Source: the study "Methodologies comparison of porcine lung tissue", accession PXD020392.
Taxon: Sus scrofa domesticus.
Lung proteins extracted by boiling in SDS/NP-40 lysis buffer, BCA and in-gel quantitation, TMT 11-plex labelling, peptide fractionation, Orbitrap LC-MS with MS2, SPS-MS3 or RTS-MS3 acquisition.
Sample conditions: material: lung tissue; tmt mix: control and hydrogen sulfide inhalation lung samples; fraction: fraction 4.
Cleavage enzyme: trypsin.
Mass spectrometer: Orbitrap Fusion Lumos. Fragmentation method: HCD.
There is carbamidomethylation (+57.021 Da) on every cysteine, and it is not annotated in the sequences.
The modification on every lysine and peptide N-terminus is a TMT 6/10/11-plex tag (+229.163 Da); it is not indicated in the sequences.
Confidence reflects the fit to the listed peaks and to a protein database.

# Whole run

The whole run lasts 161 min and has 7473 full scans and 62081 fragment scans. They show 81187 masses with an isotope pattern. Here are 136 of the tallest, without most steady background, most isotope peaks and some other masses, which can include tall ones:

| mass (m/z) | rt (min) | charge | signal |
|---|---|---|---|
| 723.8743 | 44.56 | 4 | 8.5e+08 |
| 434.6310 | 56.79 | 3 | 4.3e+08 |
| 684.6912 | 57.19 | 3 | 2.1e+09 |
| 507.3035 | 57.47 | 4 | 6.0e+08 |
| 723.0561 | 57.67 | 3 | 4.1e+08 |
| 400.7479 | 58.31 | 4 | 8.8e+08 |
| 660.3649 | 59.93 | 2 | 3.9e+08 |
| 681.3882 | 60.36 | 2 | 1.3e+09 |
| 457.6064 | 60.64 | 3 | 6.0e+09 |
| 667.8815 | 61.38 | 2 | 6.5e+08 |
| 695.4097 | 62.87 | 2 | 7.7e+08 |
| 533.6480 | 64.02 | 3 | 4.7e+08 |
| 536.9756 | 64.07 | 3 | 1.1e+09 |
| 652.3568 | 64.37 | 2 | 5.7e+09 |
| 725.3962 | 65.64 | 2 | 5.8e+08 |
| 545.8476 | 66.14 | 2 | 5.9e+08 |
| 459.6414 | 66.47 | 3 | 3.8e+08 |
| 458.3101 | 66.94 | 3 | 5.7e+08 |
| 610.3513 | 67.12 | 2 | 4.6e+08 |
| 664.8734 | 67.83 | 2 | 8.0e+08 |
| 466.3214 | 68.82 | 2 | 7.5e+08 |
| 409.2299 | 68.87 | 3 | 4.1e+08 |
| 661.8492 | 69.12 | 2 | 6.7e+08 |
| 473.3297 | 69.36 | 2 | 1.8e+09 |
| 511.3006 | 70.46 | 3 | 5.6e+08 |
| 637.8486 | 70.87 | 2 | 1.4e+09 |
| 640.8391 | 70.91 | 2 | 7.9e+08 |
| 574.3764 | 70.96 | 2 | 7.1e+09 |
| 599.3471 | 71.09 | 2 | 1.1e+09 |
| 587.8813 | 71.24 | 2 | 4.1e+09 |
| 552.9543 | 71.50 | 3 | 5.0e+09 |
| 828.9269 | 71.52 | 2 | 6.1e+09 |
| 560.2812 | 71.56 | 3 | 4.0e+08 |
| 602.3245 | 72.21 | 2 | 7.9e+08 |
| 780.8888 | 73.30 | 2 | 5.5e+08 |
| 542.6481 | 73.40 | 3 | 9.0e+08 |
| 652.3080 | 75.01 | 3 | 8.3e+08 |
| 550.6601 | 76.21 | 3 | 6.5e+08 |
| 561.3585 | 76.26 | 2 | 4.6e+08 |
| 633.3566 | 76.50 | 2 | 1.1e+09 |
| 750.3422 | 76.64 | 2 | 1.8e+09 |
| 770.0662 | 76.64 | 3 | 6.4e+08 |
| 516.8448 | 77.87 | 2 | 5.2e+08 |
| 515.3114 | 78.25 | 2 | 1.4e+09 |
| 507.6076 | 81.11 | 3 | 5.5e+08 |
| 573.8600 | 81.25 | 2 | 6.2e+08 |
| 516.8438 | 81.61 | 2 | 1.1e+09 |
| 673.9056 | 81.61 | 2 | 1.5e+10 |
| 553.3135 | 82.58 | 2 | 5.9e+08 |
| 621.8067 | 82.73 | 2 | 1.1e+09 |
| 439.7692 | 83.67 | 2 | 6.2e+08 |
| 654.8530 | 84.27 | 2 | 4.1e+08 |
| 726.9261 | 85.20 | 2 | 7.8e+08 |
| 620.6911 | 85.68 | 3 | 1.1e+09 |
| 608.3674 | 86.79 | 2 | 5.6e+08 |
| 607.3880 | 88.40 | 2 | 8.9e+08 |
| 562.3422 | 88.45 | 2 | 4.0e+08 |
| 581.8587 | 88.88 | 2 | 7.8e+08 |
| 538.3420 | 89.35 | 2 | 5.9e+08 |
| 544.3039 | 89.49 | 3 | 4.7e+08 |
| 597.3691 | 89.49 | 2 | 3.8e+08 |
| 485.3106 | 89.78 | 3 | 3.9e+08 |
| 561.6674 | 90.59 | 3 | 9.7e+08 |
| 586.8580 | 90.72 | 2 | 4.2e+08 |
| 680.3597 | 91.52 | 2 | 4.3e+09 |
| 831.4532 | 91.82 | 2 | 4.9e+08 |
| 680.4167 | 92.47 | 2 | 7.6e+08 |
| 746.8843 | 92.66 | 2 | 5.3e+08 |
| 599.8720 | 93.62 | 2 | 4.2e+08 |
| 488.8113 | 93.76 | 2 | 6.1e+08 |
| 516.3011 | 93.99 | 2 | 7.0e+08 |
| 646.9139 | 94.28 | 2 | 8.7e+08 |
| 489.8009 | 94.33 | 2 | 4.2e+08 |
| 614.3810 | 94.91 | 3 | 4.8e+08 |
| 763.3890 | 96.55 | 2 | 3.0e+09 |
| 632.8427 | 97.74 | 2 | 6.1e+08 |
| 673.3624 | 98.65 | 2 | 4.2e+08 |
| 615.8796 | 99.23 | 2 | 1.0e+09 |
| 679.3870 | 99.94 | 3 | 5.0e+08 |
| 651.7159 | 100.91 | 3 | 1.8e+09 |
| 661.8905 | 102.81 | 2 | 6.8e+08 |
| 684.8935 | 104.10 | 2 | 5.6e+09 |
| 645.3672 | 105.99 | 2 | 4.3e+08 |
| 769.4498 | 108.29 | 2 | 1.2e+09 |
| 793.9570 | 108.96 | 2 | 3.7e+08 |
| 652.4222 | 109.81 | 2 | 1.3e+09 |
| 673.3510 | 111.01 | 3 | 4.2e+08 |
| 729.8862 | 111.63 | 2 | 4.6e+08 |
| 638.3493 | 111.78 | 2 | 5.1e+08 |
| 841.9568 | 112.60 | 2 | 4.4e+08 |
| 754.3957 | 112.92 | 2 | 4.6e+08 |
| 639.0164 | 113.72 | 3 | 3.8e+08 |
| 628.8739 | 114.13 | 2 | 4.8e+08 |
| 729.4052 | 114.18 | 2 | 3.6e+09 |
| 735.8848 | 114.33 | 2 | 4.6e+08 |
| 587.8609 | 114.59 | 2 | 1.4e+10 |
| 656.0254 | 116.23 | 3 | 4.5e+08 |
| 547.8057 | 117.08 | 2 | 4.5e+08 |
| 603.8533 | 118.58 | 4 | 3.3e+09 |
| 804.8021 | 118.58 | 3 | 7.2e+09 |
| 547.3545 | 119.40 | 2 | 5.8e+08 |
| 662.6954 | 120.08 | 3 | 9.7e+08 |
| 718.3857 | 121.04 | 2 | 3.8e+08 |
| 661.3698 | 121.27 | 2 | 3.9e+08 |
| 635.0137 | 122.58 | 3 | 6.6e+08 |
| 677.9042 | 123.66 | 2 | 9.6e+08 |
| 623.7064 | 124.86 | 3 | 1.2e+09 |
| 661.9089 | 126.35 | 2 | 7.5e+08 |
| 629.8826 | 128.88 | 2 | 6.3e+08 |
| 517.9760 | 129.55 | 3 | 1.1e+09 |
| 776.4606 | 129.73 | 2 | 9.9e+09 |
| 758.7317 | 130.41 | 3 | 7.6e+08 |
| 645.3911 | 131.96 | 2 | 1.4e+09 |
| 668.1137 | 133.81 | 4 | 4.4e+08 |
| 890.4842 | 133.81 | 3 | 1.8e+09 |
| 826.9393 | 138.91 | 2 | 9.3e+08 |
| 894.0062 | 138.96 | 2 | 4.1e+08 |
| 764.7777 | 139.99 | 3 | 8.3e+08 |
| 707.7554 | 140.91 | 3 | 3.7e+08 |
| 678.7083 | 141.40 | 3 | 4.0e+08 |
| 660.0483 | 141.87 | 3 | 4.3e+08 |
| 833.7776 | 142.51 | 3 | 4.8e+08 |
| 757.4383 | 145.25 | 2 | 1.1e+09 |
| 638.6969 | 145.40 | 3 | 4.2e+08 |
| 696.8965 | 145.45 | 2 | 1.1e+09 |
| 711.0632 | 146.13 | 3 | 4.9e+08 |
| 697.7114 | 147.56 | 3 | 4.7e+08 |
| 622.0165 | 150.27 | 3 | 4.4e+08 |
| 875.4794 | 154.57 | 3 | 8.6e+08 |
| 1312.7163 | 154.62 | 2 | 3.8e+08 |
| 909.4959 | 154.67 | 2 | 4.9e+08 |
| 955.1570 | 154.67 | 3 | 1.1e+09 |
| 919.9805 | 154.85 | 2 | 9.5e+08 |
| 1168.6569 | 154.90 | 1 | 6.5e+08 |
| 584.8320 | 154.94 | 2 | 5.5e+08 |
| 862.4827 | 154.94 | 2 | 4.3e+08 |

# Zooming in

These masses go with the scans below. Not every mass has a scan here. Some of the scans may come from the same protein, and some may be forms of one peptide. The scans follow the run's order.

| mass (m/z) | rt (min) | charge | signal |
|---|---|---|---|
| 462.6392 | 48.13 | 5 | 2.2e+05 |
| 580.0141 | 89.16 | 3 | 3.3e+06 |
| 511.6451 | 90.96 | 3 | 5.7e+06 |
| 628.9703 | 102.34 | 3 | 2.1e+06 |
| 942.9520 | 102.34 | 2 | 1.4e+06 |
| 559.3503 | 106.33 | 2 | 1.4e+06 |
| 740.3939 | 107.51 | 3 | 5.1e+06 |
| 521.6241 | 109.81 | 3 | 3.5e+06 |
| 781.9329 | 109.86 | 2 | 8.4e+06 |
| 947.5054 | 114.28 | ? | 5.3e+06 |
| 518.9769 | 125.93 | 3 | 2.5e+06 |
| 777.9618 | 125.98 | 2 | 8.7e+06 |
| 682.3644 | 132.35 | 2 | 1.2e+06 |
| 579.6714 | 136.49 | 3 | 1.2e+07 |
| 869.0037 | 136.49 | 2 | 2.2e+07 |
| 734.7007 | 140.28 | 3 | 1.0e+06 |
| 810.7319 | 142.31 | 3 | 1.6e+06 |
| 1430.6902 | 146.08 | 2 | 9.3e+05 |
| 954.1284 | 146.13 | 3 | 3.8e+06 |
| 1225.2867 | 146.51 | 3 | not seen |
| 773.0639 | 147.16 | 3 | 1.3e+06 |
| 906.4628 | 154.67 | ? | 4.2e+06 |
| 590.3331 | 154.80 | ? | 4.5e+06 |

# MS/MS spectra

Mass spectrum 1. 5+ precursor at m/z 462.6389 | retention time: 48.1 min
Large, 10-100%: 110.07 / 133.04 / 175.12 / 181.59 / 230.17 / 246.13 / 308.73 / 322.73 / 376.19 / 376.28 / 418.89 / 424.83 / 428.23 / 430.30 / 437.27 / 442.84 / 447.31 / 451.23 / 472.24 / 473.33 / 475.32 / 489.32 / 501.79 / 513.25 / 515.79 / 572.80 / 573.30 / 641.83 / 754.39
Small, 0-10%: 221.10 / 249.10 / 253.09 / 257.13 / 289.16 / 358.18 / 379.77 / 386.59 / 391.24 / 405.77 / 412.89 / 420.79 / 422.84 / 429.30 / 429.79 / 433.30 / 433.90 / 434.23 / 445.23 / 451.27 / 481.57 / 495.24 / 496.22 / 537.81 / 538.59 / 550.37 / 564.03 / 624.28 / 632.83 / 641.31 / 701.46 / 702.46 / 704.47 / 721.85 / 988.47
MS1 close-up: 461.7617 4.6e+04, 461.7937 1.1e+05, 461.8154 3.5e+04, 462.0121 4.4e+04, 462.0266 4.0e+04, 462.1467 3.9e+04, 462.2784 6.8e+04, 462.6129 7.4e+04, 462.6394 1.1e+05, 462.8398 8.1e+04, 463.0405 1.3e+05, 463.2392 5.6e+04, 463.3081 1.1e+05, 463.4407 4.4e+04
Leading candidate: GKPCEDHCILQHSNR
Certainty: 0.99
From: Protein Abitram (ABITRAM, F1SP28)
Fragment matches: 573.30 -> b6(2+) | 230.17 -> whole tag | 110.07 -> immonium H | 376.19 -> y3 | 322.73 -> b2(2+) | 428.23 -> b7(3+) | 513.25 -> y4 | 175.12 -> y1 | 641.83 -> b7(2+) | 515.79 -> b5(2+) | 133.04 -> immonium C(cam) | 754.39 -> y6 | 641.31 -> y5 | 289.16 -> y2 | 624.28 -> y5-NH3 | 257.13 -> y4(2+) | 481.57 -> b8(3+) | 253.09 -> int(DH) | 632.83 -> b7-H2O(2+) | 496.22 -> y4-NH3 | 358.18 -> y3-H2O | 451.27 -> b4(2+) | 495.24 -> y4-H2O | 721.85 -> b8(2+)

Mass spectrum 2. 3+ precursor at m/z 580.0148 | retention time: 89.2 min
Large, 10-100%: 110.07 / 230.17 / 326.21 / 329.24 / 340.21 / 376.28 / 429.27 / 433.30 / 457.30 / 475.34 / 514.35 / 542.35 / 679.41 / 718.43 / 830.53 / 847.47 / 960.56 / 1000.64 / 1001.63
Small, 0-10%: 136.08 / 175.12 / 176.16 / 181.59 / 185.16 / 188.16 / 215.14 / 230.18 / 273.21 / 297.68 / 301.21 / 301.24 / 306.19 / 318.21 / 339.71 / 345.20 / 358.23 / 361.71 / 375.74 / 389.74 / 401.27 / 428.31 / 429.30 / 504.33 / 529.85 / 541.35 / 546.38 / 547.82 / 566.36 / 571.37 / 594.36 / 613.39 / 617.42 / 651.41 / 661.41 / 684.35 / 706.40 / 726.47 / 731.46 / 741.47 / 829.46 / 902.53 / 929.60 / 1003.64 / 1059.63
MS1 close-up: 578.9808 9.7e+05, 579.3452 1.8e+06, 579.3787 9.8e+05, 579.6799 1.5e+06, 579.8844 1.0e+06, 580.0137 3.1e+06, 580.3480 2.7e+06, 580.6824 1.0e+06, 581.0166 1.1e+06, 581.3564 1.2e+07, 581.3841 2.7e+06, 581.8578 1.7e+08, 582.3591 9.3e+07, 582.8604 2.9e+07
Leading candidate: AQIHVLEGGEVK
Certainty: 0.99
From: DNA ligase (A0A480PWL6)
Fragment matches: 542.35 -> b3 | 230.17 -> whole tag | 429.27 -> b2 | 340.21 -> b4(2+) | 110.07 -> immonium H | 376.28 -> y1 | 514.35 -> a3 | 718.43 -> y5 | 679.41 -> b4 | 847.47 -> y6 | 475.34 -> y2 | 960.56 -> y7 | 301.21 -> b1 | 661.41 -> y4 | 389.74 -> b5(2+) | 651.41 -> a4 | 829.46 -> y6-H2O | 401.27 -> a2 | 273.21 -> a1 | 1059.63 -> y8

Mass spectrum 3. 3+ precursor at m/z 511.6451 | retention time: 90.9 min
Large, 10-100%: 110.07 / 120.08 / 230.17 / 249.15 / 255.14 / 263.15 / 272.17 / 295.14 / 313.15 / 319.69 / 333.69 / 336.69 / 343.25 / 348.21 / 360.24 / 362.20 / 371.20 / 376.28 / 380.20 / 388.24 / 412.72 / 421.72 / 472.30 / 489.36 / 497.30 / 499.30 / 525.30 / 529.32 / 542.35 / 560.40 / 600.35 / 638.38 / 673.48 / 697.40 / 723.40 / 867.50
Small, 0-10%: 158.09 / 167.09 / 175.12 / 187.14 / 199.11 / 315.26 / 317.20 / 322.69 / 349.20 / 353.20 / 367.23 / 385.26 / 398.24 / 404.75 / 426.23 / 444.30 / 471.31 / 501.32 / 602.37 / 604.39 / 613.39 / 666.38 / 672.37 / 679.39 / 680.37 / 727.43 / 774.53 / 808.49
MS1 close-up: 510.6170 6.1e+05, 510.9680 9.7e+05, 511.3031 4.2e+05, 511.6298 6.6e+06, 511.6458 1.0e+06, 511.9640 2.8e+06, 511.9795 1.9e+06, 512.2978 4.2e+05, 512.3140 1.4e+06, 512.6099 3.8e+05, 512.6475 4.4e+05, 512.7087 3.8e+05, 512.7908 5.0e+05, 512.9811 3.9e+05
Leading candidate: SAHFSTLAIK
Certainty: 0.99
From: UDP-N-acetylglucosamine--peptide N-acetylglucosaminyltransferase 110 kDa subunit (OGT, Q27HV0)
Fragment matches: 525.30 -> b3 | 376.28 -> y1 | 388.24 -> b2 | 110.07 -> immonium H | 230.17 -> whole tag | 120.08 -> immonium F | 263.15 -> b3(2+) | 489.36 -> y2 | 560.40 -> y3 | 371.20 -> b5-H2O(2+) | 497.30 -> a3 | 380.20 -> b5(2+) | 336.69 -> b4(2+) | 421.72 -> b6-H2O(2+) | 360.24 -> a2 | 673.48 -> y4 | 317.20 -> b1 | 672.37 -> b4 | 774.53 -> y5
Further peaks fit a co-eluting peptide: LEGHGLPTNLPR (3+, m/z 511.63): 175.12 -> y1 | 272.17 -> y2 | 385.26 -> y3 | 472.30 -> b2 | 499.30 -> y4 | 529.32 -> b3 | 600.35 -> y5 | 666.38 -> b4 | 697.40 -> y6 | 723.40 -> b5 | 867.50 -> y8

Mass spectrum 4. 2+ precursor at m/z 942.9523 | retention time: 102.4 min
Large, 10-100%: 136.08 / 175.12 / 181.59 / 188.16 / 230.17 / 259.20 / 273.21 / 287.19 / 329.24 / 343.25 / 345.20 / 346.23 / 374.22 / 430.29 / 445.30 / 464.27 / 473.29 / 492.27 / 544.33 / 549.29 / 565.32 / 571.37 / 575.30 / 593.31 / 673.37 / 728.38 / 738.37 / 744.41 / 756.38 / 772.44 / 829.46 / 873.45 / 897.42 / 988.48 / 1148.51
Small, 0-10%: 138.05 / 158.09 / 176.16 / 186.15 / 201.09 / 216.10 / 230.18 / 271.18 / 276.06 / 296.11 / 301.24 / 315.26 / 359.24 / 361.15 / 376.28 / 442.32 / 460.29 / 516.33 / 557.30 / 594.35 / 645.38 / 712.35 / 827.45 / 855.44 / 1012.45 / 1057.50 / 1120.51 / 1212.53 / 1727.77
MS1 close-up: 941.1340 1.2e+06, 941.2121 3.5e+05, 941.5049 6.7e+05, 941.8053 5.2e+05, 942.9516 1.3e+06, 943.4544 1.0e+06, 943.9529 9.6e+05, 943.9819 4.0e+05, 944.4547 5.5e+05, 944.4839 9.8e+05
Leading candidate: GSVAEAEDCYNTALR
Certainty: 0.99
From: UDP-N-acetylglucosamine--peptide N-acetylglucosaminyltransferase 110 kDa subunit (OGT, Q27HV0)
Fragment matches: 230.17 -> whole tag | 673.37 -> b5 | 897.42 -> y7 | 175.12 -> y1 | 544.33 -> b4 | 374.22 -> b2 | 473.29 -> b3 | 445.30 -> a3 | 988.48 -> b8 | 744.41 -> b6 | 346.23 -> a2 | 136.08 -> immonium Y | 287.19 -> b1 | 1148.51 -> b9 | 873.45 -> b7 | 259.20 -> a1 | 201.09 -> int(AE) | 1012.45 -> y8 | 216.10 -> int(NT) | 855.44 -> b7-H2O | 645.38 -> a5 | 359.24 -> y3 | 1120.51 -> a9 | 557.30 -> y5-NH3 | 1212.53 -> y10 | 460.29 -> y4 | 158.09 -> y1-NH3 | 271.18 -> y2-NH3 | 276.06 -> int(DC) | 516.33 -> a4

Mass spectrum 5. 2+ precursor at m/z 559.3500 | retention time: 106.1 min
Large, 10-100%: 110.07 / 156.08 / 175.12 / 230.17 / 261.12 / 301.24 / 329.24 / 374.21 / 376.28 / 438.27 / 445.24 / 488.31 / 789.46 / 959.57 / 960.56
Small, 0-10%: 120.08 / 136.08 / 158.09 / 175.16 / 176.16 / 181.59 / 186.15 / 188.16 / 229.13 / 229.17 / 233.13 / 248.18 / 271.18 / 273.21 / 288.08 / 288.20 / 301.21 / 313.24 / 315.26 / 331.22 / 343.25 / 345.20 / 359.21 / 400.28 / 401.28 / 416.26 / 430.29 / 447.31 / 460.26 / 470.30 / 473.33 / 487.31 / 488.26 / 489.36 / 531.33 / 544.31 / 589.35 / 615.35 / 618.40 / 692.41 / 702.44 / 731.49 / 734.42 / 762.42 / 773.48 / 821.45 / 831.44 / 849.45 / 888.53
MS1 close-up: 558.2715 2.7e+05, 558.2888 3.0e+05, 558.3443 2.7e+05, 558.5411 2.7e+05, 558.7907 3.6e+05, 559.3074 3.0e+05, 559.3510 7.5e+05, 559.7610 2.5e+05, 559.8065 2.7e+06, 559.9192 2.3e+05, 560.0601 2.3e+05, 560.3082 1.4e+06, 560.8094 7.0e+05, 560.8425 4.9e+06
Leading candidate: VPYLAVAR
Certainty: 0.99
From: DNA ligase (A0A480PWL6)
Fragment matches: 230.17 -> whole tag | 789.46 -> y7 | 175.12 -> y1 | 301.24 -> a1 | 329.24 -> b1 | 445.24 -> int(PYLA) | 374.21 -> int(PYL) | 589.35 -> b3 | 773.48 -> b5 | 702.44 -> b4 | 158.09 -> y1-NH3 | 615.35 -> int(PYLAVA) | 136.08 -> immonium Y | 544.31 -> int(PYLAV) | 229.13 -> y2-NH3 | 692.41 -> y6 | 416.26 -> y4

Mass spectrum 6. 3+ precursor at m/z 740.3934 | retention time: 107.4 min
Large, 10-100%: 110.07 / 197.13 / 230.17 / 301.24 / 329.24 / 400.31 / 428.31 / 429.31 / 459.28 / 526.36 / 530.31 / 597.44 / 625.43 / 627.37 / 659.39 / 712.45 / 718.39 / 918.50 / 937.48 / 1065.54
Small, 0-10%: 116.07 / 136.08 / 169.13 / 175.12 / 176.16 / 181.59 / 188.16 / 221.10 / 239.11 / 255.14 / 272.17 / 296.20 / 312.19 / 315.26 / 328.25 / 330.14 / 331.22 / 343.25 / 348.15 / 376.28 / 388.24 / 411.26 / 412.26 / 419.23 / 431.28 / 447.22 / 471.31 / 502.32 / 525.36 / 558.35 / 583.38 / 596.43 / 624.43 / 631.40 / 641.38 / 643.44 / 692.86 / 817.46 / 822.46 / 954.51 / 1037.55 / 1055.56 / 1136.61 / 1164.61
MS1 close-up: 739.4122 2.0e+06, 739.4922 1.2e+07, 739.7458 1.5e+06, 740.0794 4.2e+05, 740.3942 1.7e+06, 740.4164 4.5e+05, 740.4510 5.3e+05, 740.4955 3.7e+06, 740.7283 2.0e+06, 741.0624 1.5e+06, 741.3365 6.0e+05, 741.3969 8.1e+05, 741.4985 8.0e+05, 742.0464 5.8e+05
Leading candidate: IQSTYDQVHTVPSYVPR
Certainty: 0.99
From: ABI family member 3 binding protein (ABI3BP, A0A8D1C1Z1)
Fragment matches: 230.17 -> whole tag | 937.48 -> b6 | 718.39 -> y6 | 1065.54 -> b7 | 110.07 -> immonium H | 918.50 -> y8 | 659.39 -> b4 | 255.14 -> y2-NH3 | 471.31 -> b2 | 343.25 -> b1 | 272.17 -> y2 | 817.46 -> y7 | 348.15 -> int(PSY) | 136.08 -> immonium Y | 1055.56 -> y9 | 1164.61 -> b8 | 447.22 -> int(VPSY) | 822.46 -> b5 | 1037.55 -> y9-H2O | 315.26 -> a1 | 175.12 -> y1 | 330.14 -> int(PSY-H2O) | 641.38 -> b4-H2O | 558.35 -> b3 | 1136.61 -> y10-H2O | 692.86 -> b10-H2O(2+) | 631.40 -> a4

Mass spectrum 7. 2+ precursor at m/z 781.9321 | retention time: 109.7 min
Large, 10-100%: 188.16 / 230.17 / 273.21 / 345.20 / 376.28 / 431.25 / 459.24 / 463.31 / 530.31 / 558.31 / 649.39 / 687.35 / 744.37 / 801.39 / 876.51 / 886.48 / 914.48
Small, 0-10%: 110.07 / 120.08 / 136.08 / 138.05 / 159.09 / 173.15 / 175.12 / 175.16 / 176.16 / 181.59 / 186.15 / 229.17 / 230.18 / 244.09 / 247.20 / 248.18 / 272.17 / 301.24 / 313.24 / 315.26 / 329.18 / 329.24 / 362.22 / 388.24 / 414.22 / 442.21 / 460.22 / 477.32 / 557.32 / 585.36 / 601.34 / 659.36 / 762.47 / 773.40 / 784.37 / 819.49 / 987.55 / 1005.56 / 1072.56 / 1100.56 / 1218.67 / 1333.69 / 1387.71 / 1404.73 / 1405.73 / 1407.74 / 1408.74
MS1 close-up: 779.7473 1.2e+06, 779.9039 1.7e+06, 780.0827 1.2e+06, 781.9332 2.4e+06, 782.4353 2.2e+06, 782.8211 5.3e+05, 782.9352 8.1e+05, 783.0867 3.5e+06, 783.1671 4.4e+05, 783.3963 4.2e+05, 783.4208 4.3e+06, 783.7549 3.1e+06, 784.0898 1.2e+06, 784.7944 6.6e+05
Leading candidate: DNVEGGIWSK
Certainty: 0.99
From: ABI family member 3 binding protein (ABI3BP, A0A8D1C1Z1)
Fragment matches: 230.17 -> whole tag | 801.39 -> b6 | 459.24 -> b2 | 345.20 -> b1 | 530.31 -> a3 | 376.28 -> y1 | 649.39 -> y3 | 463.31 -> y2 | 687.35 -> b4 | 558.31 -> b3 | 431.25 -> a2 | 914.48 -> b7 | 886.48 -> a7 | 744.37 -> b5 | 876.51 -> y6 | 773.40 -> a6 | 1005.56 -> y7 | 659.36 -> a4 | 159.09 -> immonium W | 819.49 -> y5 | 762.47 -> y4 | 1218.67 -> y9 | 1100.56 -> b8 | 1072.56 -> a8 | 442.21 -> b2-NH3 | 414.22 -> int(GGIW) | 784.37 -> b6-NH3 | 987.55 -> y7-H2O | 244.09 -> int(EGG)

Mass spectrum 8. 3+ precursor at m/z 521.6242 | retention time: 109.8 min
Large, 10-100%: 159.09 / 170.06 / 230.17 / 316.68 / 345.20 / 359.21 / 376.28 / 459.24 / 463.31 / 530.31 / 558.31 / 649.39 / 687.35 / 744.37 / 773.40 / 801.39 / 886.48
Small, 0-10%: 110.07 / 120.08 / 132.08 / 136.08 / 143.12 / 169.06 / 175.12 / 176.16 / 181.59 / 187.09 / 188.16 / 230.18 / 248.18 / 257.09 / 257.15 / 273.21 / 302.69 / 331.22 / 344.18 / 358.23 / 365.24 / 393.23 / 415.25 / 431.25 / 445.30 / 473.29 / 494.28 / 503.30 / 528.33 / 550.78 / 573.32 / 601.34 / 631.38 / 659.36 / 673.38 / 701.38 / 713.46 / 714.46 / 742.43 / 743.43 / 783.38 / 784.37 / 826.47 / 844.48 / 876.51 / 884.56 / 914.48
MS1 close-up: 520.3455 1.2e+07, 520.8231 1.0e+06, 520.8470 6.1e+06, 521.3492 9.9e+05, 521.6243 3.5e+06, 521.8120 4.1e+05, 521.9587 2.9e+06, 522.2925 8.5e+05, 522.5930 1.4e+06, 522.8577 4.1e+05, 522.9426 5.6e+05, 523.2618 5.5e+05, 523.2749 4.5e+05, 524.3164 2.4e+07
The same neutral mass as scan 7, in a different charge state and at about the same time. The peaks in common include scan 7's b4, b5, b6, b7, y1, y2, y3 and y6.
Leading candidate: DNVEGGIWSK
Certainty: 0.99
From: ABI family member 3 binding protein (ABI3BP, A0A8D1C1Z1)
Fragment matches: 463.31 -> y2 | 801.39 -> b6 | 159.09 -> immonium W | 459.24 -> b2 | 649.39 -> y3 | 376.28 -> y1 | 558.31 -> b3 | 230.17 -> whole tag | 744.37 -> b5 | 530.31 -> a3 | 687.35 -> b4 | 773.40 -> a6 | 886.48 -> a7 | 345.20 -> b1 | 316.68 -> y3-NH3(2+) | 914.48 -> b7 | 431.25 -> a2 | 494.28 -> y7-H2O(2+) | 659.36 -> a4 | 445.30 -> y2-H2O | 783.38 -> b6-H2O | 631.38 -> y3-H2O | 784.37 -> b6-NH3 | 876.51 -> y6

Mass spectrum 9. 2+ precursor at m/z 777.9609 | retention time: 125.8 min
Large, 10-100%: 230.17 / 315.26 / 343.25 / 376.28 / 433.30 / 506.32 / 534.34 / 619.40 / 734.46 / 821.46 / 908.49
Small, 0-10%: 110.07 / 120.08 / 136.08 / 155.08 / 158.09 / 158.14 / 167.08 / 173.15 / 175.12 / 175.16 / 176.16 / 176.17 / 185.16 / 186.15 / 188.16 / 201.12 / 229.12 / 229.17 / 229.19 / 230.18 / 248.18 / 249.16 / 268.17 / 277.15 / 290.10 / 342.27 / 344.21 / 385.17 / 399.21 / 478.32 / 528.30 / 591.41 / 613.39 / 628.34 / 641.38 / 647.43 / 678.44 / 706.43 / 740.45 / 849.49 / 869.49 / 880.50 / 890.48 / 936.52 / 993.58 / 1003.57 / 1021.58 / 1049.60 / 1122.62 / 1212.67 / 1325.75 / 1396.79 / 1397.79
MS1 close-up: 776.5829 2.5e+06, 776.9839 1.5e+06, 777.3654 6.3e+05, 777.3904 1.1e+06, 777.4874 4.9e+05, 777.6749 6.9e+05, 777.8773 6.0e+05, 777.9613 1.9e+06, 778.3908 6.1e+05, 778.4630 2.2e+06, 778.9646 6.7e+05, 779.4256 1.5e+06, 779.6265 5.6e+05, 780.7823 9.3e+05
Leading candidate: IYLSDSLTGK
Certainty: 0.99
From: ABI family member 3 binding protein (ABI3BP, A0A8D1C1Z1)
Fragment matches: 230.17 -> whole tag | 343.25 -> b1 | 506.32 -> b2 | 315.26 -> a1 | 821.46 -> b5 | 734.46 -> y5 | 433.30 -> y2 | 376.28 -> y1 | 534.34 -> y3 | 619.40 -> b3 | 908.49 -> b6 | 936.52 -> y7 | 478.32 -> a2 | 1212.67 -> y9 | 136.08 -> immonium Y | 849.49 -> y6 | 1049.60 -> y8 | 647.43 -> y4 | 706.43 -> b4 | 591.41 -> a3 | 249.16 -> int(YL-CO) | 890.48 -> b6-H2O | 880.50 -> a6 | 1021.58 -> b7 | 277.15 -> int(YL) | 201.12 -> int(LS) | 993.58 -> a7 | 290.10 -> int(SDS) | 1003.57 -> b7-H2O | 1122.62 -> b8 | 678.44 -> a4

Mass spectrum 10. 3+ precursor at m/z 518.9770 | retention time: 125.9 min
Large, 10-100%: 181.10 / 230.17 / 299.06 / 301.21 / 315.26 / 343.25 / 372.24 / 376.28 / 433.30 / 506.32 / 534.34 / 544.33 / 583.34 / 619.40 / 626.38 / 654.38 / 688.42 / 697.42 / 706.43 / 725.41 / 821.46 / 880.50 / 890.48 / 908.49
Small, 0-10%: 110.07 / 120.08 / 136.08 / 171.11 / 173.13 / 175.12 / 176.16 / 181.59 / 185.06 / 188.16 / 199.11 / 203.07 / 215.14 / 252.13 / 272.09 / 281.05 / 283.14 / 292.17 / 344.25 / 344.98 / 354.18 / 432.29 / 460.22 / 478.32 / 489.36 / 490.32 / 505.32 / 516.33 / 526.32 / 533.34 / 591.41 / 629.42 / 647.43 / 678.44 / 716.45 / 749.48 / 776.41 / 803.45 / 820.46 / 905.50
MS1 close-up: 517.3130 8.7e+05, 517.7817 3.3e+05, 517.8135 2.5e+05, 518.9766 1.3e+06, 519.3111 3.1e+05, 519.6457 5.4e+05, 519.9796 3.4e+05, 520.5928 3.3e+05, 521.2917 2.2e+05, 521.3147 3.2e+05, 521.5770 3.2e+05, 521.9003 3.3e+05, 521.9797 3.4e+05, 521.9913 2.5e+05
Same neutral mass as scan 9, in a different charge state and at about the same time. Shared peaks include that scan's b3, b4, b5, b6, y1, y2, y3 and y4.
Leading candidate: IYLSDSLTGK
Certainty: 0.99
From: ABI family member 3 binding protein (ABI3BP, A0A8D1C1Z1)
Fragment matches: 534.34 -> y3 | 433.30 -> y2 | 821.46 -> b5 | 506.32 -> b2 | 230.17 -> whole tag | 343.25 -> b1 | 619.40 -> b3 | 376.28 -> y1 | 908.49 -> b6 | 890.48 -> b6-H2O | 706.43 -> b4 | 315.26 -> a1 | 688.42 -> b4-H2O | 880.50 -> a6 | 591.41 -> a3 | 136.08 -> immonium Y | 478.32 -> a2 | 647.43 -> y4 | 803.45 -> b5-H2O | 203.07 -> int(SD) | 629.42 -> y4-H2O | 516.33 -> y3-H2O | 716.45 -> y5-H2O | 215.14 -> int(LT) | 185.06 -> int(SD-H2O) | 678.44 -> a4

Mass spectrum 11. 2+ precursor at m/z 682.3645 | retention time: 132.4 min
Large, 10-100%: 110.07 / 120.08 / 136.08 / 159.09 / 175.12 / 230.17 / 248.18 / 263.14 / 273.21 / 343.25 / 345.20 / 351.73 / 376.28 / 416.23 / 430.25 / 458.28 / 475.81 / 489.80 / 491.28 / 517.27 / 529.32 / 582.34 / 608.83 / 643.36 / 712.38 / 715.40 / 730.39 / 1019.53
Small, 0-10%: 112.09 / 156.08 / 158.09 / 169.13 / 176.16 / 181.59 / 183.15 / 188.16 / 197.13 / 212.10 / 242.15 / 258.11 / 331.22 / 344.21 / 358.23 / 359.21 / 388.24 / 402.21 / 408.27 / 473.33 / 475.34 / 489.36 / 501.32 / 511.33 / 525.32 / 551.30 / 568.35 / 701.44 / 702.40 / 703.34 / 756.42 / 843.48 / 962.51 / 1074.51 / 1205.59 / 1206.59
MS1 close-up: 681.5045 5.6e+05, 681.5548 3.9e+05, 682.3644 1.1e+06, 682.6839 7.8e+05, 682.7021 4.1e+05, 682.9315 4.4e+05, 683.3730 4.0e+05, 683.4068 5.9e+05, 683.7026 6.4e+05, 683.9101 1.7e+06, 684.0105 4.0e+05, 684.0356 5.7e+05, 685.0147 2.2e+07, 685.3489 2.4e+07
Leading candidate: DAIWTERPF
Certainty: 0.95
From: ABI family member 3 binding protein (ABI3BP, A0A8D1C1Z1)
Fragment matches: 230.17 -> whole tag | 529.32 -> b3 | 345.20 -> b1 | 416.23 -> b2 | 263.14 -> y2 | 1019.53 -> y8 | 120.08 -> immonium F | 159.09 -> immonium W | 715.40 -> b4 | 501.32 -> a3 | 551.30 -> b7(2+) | 388.24 -> a2 | 402.21 -> y3-NH3 | 112.09 -> immonium R-NH3

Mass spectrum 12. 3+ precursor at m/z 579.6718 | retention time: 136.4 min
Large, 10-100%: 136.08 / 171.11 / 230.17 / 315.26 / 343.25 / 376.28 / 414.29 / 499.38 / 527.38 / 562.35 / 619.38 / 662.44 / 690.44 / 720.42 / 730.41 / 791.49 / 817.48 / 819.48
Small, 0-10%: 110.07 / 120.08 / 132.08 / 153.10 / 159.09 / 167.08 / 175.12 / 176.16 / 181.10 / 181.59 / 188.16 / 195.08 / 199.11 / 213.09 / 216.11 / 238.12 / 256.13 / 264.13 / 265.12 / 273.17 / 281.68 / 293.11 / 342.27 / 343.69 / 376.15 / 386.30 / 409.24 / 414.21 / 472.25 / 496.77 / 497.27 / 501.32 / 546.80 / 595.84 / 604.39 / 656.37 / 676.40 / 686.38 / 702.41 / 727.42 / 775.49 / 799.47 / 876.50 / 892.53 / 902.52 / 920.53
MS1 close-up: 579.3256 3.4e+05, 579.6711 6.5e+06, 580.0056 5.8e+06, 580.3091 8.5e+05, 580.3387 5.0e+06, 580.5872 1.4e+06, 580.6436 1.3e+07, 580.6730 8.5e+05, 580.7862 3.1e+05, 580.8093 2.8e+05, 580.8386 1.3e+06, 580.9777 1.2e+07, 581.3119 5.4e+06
Leading candidate: IALYETPTGWK
Certainty: 0.99
From: Phosphoglucomutase-1 (A0A480K2R3)
Fragment matches: 527.38 -> b3 | 414.29 -> b2 | 376.28 -> y1 | 619.38 -> y3 | 690.44 -> b4 | 819.48 -> b5 | 720.42 -> y4 | 230.17 -> whole tag | 343.25 -> b1 | 136.08 -> immonium Y | 562.35 -> y2 | 817.48 -> y5 | 171.11 -> int(TP-CO) | 315.26 -> a1 | 499.38 -> a3 | 791.49 -> a5 | 662.44 -> a4 | 920.53 -> b6 | 159.09 -> immonium W | 199.11 -> int(TP) | 902.52 -> b6-H2O | 273.17 -> y2-NH3(2+) | 181.10 -> int(TP-H2O) | 238.12 -> int(PTG-H2O) | 386.30 -> a2 | 892.53 -> a6 | 702.41 -> y4-H2O | 256.13 -> int(PTG) | 409.24 -> y5(2+) | 799.47 -> y5-H2O | 293.11 -> int(YE) | 281.68 -> y2(2+) | 265.12 -> int(YE-CO)

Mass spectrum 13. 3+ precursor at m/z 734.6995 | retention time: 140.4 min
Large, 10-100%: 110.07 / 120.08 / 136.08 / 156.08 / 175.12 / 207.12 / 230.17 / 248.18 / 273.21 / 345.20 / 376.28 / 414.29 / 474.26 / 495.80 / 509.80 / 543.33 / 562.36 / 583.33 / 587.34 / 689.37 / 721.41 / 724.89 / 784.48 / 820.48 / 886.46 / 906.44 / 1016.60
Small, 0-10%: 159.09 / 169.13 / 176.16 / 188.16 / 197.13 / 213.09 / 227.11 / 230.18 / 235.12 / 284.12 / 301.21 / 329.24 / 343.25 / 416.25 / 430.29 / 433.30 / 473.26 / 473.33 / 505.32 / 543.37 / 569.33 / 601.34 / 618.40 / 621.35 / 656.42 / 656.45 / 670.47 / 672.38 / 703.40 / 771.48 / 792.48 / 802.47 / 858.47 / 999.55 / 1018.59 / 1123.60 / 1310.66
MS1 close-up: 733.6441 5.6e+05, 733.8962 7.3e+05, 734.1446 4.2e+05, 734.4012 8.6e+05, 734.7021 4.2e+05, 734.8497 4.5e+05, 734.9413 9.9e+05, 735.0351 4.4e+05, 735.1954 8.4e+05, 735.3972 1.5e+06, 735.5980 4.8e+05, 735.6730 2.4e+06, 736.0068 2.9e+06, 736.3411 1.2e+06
Leading candidate: AIELQPHFPDAYCNLAN
Certainty: 0.99
From: UDP-N-acetylglucosamine--peptide N-acetylglucosaminyltransferase 110 kDa subunit (OGT, Q27HV0)
Fragment matches: 230.17 -> whole tag | 784.48 -> b5 | 509.80 -> b7(2+) | 136.08 -> immonium Y | 110.07 -> immonium H | 583.33 -> b8(2+) | 273.21 -> a1 | 120.08 -> immonium F | 543.33 -> b3 | 724.89 -> b11(2+) | 689.37 -> b10(2+) | 414.29 -> b2 | 301.21 -> b1 | 656.42 -> b4 | 284.12 -> int(PDA) | 1018.59 -> b7

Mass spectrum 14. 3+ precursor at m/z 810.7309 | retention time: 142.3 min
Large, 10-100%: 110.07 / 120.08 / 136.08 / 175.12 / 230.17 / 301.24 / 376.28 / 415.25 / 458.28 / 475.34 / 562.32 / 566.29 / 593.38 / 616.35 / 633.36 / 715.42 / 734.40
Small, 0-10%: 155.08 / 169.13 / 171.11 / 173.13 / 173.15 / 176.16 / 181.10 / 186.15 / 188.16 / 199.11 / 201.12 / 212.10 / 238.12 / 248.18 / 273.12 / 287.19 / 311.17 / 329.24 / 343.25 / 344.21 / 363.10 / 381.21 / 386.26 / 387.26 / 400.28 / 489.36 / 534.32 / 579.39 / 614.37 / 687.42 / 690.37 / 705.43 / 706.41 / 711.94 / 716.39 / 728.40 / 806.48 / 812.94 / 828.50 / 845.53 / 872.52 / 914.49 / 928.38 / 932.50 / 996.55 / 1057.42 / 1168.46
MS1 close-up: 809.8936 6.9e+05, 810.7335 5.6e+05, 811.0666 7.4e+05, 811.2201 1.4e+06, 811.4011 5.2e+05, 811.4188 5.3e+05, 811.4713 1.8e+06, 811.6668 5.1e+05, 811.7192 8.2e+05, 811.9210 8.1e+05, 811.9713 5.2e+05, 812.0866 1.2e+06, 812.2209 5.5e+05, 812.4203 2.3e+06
Leading candidate: NAFATPTISLQESCDYLDR
Certainty: 0.99
From: Transcription elongation factor SPT6 (SUPT6H, A0A0B8RS82)
Fragment matches: 230.17 -> whole tag | 734.40 -> b5 | 633.36 -> b4 | 175.12 -> y1 | 562.32 -> b3 | 415.25 -> b2 | 566.29 -> y4 | 120.08 -> immonium F | 136.08 -> immonium Y | 344.21 -> b1 | 928.38 -> y7 | 716.39 -> b5-H2O | 706.41 -> a5 | 932.50 -> b7 | 914.49 -> b7-H2O | 534.32 -> a3 | 1057.42 -> y8 | 387.26 -> a2 | 363.10 -> int(SCD) | 273.12 -> y2-NH3 | 1168.46 -> y9-NH3

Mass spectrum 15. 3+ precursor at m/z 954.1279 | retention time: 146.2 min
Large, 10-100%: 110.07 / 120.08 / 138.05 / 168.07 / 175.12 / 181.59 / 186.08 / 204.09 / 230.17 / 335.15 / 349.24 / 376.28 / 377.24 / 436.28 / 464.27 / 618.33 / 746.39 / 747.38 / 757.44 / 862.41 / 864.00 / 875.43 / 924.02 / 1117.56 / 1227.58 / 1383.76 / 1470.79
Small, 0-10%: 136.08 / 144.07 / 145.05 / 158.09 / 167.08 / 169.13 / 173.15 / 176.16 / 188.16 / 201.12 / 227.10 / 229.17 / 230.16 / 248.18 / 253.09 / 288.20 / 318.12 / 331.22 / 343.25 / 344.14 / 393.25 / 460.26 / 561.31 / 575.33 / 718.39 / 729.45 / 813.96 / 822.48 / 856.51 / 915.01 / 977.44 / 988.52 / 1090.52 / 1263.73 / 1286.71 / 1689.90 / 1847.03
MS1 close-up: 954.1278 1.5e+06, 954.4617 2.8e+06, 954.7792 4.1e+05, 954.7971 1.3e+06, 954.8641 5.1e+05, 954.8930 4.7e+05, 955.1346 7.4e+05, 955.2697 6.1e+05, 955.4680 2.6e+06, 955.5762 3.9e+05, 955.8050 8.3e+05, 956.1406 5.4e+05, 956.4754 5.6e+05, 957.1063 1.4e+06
Leading candidate: FSPPVVN(+1216.42)VTWLR
Certainty: 0.90
From: MHC class II antigen (SLA-DRa, A0A090ASM1)
Fragment matches: 230.17 -> whole tag | 138.05 -> oxonium HexNAc fragment | 204.09 -> oxonium HexNAc | 924.02 -> Y1(2+) | 464.27 -> b2 | 175.12 -> y1 | 377.24 -> b1 | 349.24 -> a1 | 186.08 -> oxonium HexNAc-H2O | 168.07 -> oxonium HexNAc-2H2O | 120.08 -> immonium F | 436.28 -> a2 | 757.44 -> b5 | 144.07 -> oxonium HexNAc fragment | 288.20 -> y2 | 729.45 -> a5 | 158.09 -> y1-NH3 | 393.25 -> int(PPVV) | 822.48 -> Y0(2+) | 856.51 -> b6 | 1847.03 -> Y1 | 575.33 -> y4

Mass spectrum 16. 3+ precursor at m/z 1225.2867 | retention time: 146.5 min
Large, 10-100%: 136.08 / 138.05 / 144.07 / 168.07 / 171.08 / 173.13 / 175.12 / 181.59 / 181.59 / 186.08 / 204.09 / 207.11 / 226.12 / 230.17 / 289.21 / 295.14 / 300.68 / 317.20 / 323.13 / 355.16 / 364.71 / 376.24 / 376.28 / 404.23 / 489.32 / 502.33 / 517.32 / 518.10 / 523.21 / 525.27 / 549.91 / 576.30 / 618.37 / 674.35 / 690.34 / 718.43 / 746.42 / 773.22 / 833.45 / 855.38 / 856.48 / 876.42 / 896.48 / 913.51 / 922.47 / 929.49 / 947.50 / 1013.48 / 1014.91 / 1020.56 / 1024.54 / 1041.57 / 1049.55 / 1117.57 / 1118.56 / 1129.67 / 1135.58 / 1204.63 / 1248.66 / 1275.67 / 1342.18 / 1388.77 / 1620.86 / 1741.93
Leading candidate: SSLTQSNTSLGSDSTLSSASGSLAYQGPGAELLTR isolated at M+1
Certainty: 0.99
From: Rab11 family-interacting protein 5 (RAB11FIP5, A0A8D1CL75)
Fragment matches: 230.17 -> whole tag | 746.42 -> b5 | 913.51 -> y9 | 517.32 -> b3 | 1135.58 -> b9 | 175.12 -> y1 | 1204.63 -> y11 | 947.50 -> b7 | 618.37 -> b4 | 355.16 -> int(PGAE) | 1275.67 -> y12 | 856.48 -> y8 | 502.33 -> y4 | 833.45 -> b6 | 718.43 -> a5 | 1117.57 -> b9-H2O | 404.23 -> b2 | 929.49 -> b7-H2O | 489.32 -> a3 | 1041.57 -> y10 | 1118.56 -> b9-NH3 | 317.20 -> b1 | 1248.66 -> b10 | 896.48 -> y9-NH3 | 1024.54 -> y10-NH3 | 376.24 -> a2 | 289.21 -> a1 | 136.08 -> immonium Y | 226.12 -> int(PGA)

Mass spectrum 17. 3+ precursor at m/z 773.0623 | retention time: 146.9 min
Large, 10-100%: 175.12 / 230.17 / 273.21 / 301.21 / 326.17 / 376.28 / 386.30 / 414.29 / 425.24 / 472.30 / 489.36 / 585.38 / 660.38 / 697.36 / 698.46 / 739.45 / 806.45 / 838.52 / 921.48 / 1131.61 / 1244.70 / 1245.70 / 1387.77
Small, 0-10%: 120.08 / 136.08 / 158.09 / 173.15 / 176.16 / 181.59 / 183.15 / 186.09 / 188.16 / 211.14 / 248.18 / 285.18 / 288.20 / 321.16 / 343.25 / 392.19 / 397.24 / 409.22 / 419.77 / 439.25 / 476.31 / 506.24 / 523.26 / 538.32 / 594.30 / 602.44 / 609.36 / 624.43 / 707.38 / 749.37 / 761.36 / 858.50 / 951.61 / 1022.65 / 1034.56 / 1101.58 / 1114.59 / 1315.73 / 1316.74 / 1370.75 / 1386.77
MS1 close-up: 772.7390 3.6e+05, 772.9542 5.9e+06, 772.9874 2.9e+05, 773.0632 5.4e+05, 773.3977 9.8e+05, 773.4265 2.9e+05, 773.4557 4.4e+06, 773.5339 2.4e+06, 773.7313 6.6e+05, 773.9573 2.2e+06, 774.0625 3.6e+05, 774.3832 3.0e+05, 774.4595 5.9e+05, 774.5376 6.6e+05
Leading candidate: IELLCQDQVLDPNM(+15.99)DLR
Certainty: 0.85
Lower-ranked matches: something unlisted (0.15)
From: WD repeat-containing protein 48 (WDR48, A0A5G2R3A9)
Fragment matches: 230.17 -> whole tag | 175.12 -> y1 | 697.36 -> y6-CH4SO | 585.38 -> b3 | 698.46 -> b4 | 472.30 -> b2 | 288.20 -> y2 | 158.09 -> y1-NH3 | 761.36 -> y6 | 343.25 -> b1 | 858.50 -> b5 | 1101.58 -> b7

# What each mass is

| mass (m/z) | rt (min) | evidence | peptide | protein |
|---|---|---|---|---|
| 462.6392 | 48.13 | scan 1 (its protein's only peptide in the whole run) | GKPCEDHCILQHSNR | ABITRAM (rests on one peptide) |
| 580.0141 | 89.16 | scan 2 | AQIHVLEGGEVK | DNA ligase (A0A480PWL6) |
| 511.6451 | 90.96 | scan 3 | SAHFSTLAIK | OGT |
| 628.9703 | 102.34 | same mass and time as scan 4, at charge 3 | GSVAEAEDCYNTALR | OGT |
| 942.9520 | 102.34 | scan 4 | GSVAEAEDCYNTALR | OGT |
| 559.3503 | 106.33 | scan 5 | VPYLAVAR | DNA ligase (A0A480PWL6) |
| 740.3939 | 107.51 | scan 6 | IQSTYDQVHTVPSYVPR | ABI3BP |
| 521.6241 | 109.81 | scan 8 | DNVEGGIWSK | ABI3BP |
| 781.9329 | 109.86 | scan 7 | DNVEGGIWSK | ABI3BP |
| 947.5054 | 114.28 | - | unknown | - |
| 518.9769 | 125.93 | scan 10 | IYLSDSLTGK | ABI3BP |
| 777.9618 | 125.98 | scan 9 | IYLSDSLTGK | ABI3BP |
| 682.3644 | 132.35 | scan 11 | DAIWTERPF | ABI3BP |
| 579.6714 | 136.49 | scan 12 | IALYETPTGWK | Phosphoglucomutase-1 (A0A480K2R3) |
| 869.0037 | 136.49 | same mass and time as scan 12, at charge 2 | IALYETPTGWK | Phosphoglucomutase-1 (A0A480K2R3) |
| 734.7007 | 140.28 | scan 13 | AIELQPHFPDAYCNLAN | OGT |
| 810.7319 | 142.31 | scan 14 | NAFATPTISLQESCDYLDR | SUPT6H |
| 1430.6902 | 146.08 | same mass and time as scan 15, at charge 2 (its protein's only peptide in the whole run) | FSPPVVN(+1216.42)VTWLR | SLA-DRa (rests on one peptide) |
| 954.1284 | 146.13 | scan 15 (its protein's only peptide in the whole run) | FSPPVVN(+1216.42)VTWLR | SLA-DRa (rests on one peptide) |
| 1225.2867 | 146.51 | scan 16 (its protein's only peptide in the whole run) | SSLTQSNTSLGSDSTLSSASGSLAYQGPGAELLTR isolated at M+1 | RAB11FIP5 (rests on one peptide) |
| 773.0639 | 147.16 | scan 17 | IELLCQDQVLDPNM(+15.99)DLR | WDR48 |
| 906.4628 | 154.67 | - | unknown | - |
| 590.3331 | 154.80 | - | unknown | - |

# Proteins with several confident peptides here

- Scans 2 and 5: 2 peptides of DNA ligase (A0A480PWL6). These scans cover residues 290-297 and 577-588 of its 922 residues.
- Scans 3, 4 and 13: 3 peptides of UDP-N-acetylglucosamine--peptide N-acetylglucosaminyltransferase 110 kDa subunit (OGT, Q27HV0). These scans cover residues 74-83, 285-301 and 307-321 of its 1046 residues.
- Scans 6, 7, 8, 9, 10 and 11: 4 peptides of ABI family member 3 binding protein (ABI3BP, A0A8D1C1Z1). These scans cover residues 196-205, 223-239, 1539-1547 and 1582-1591 of its 1668 residues.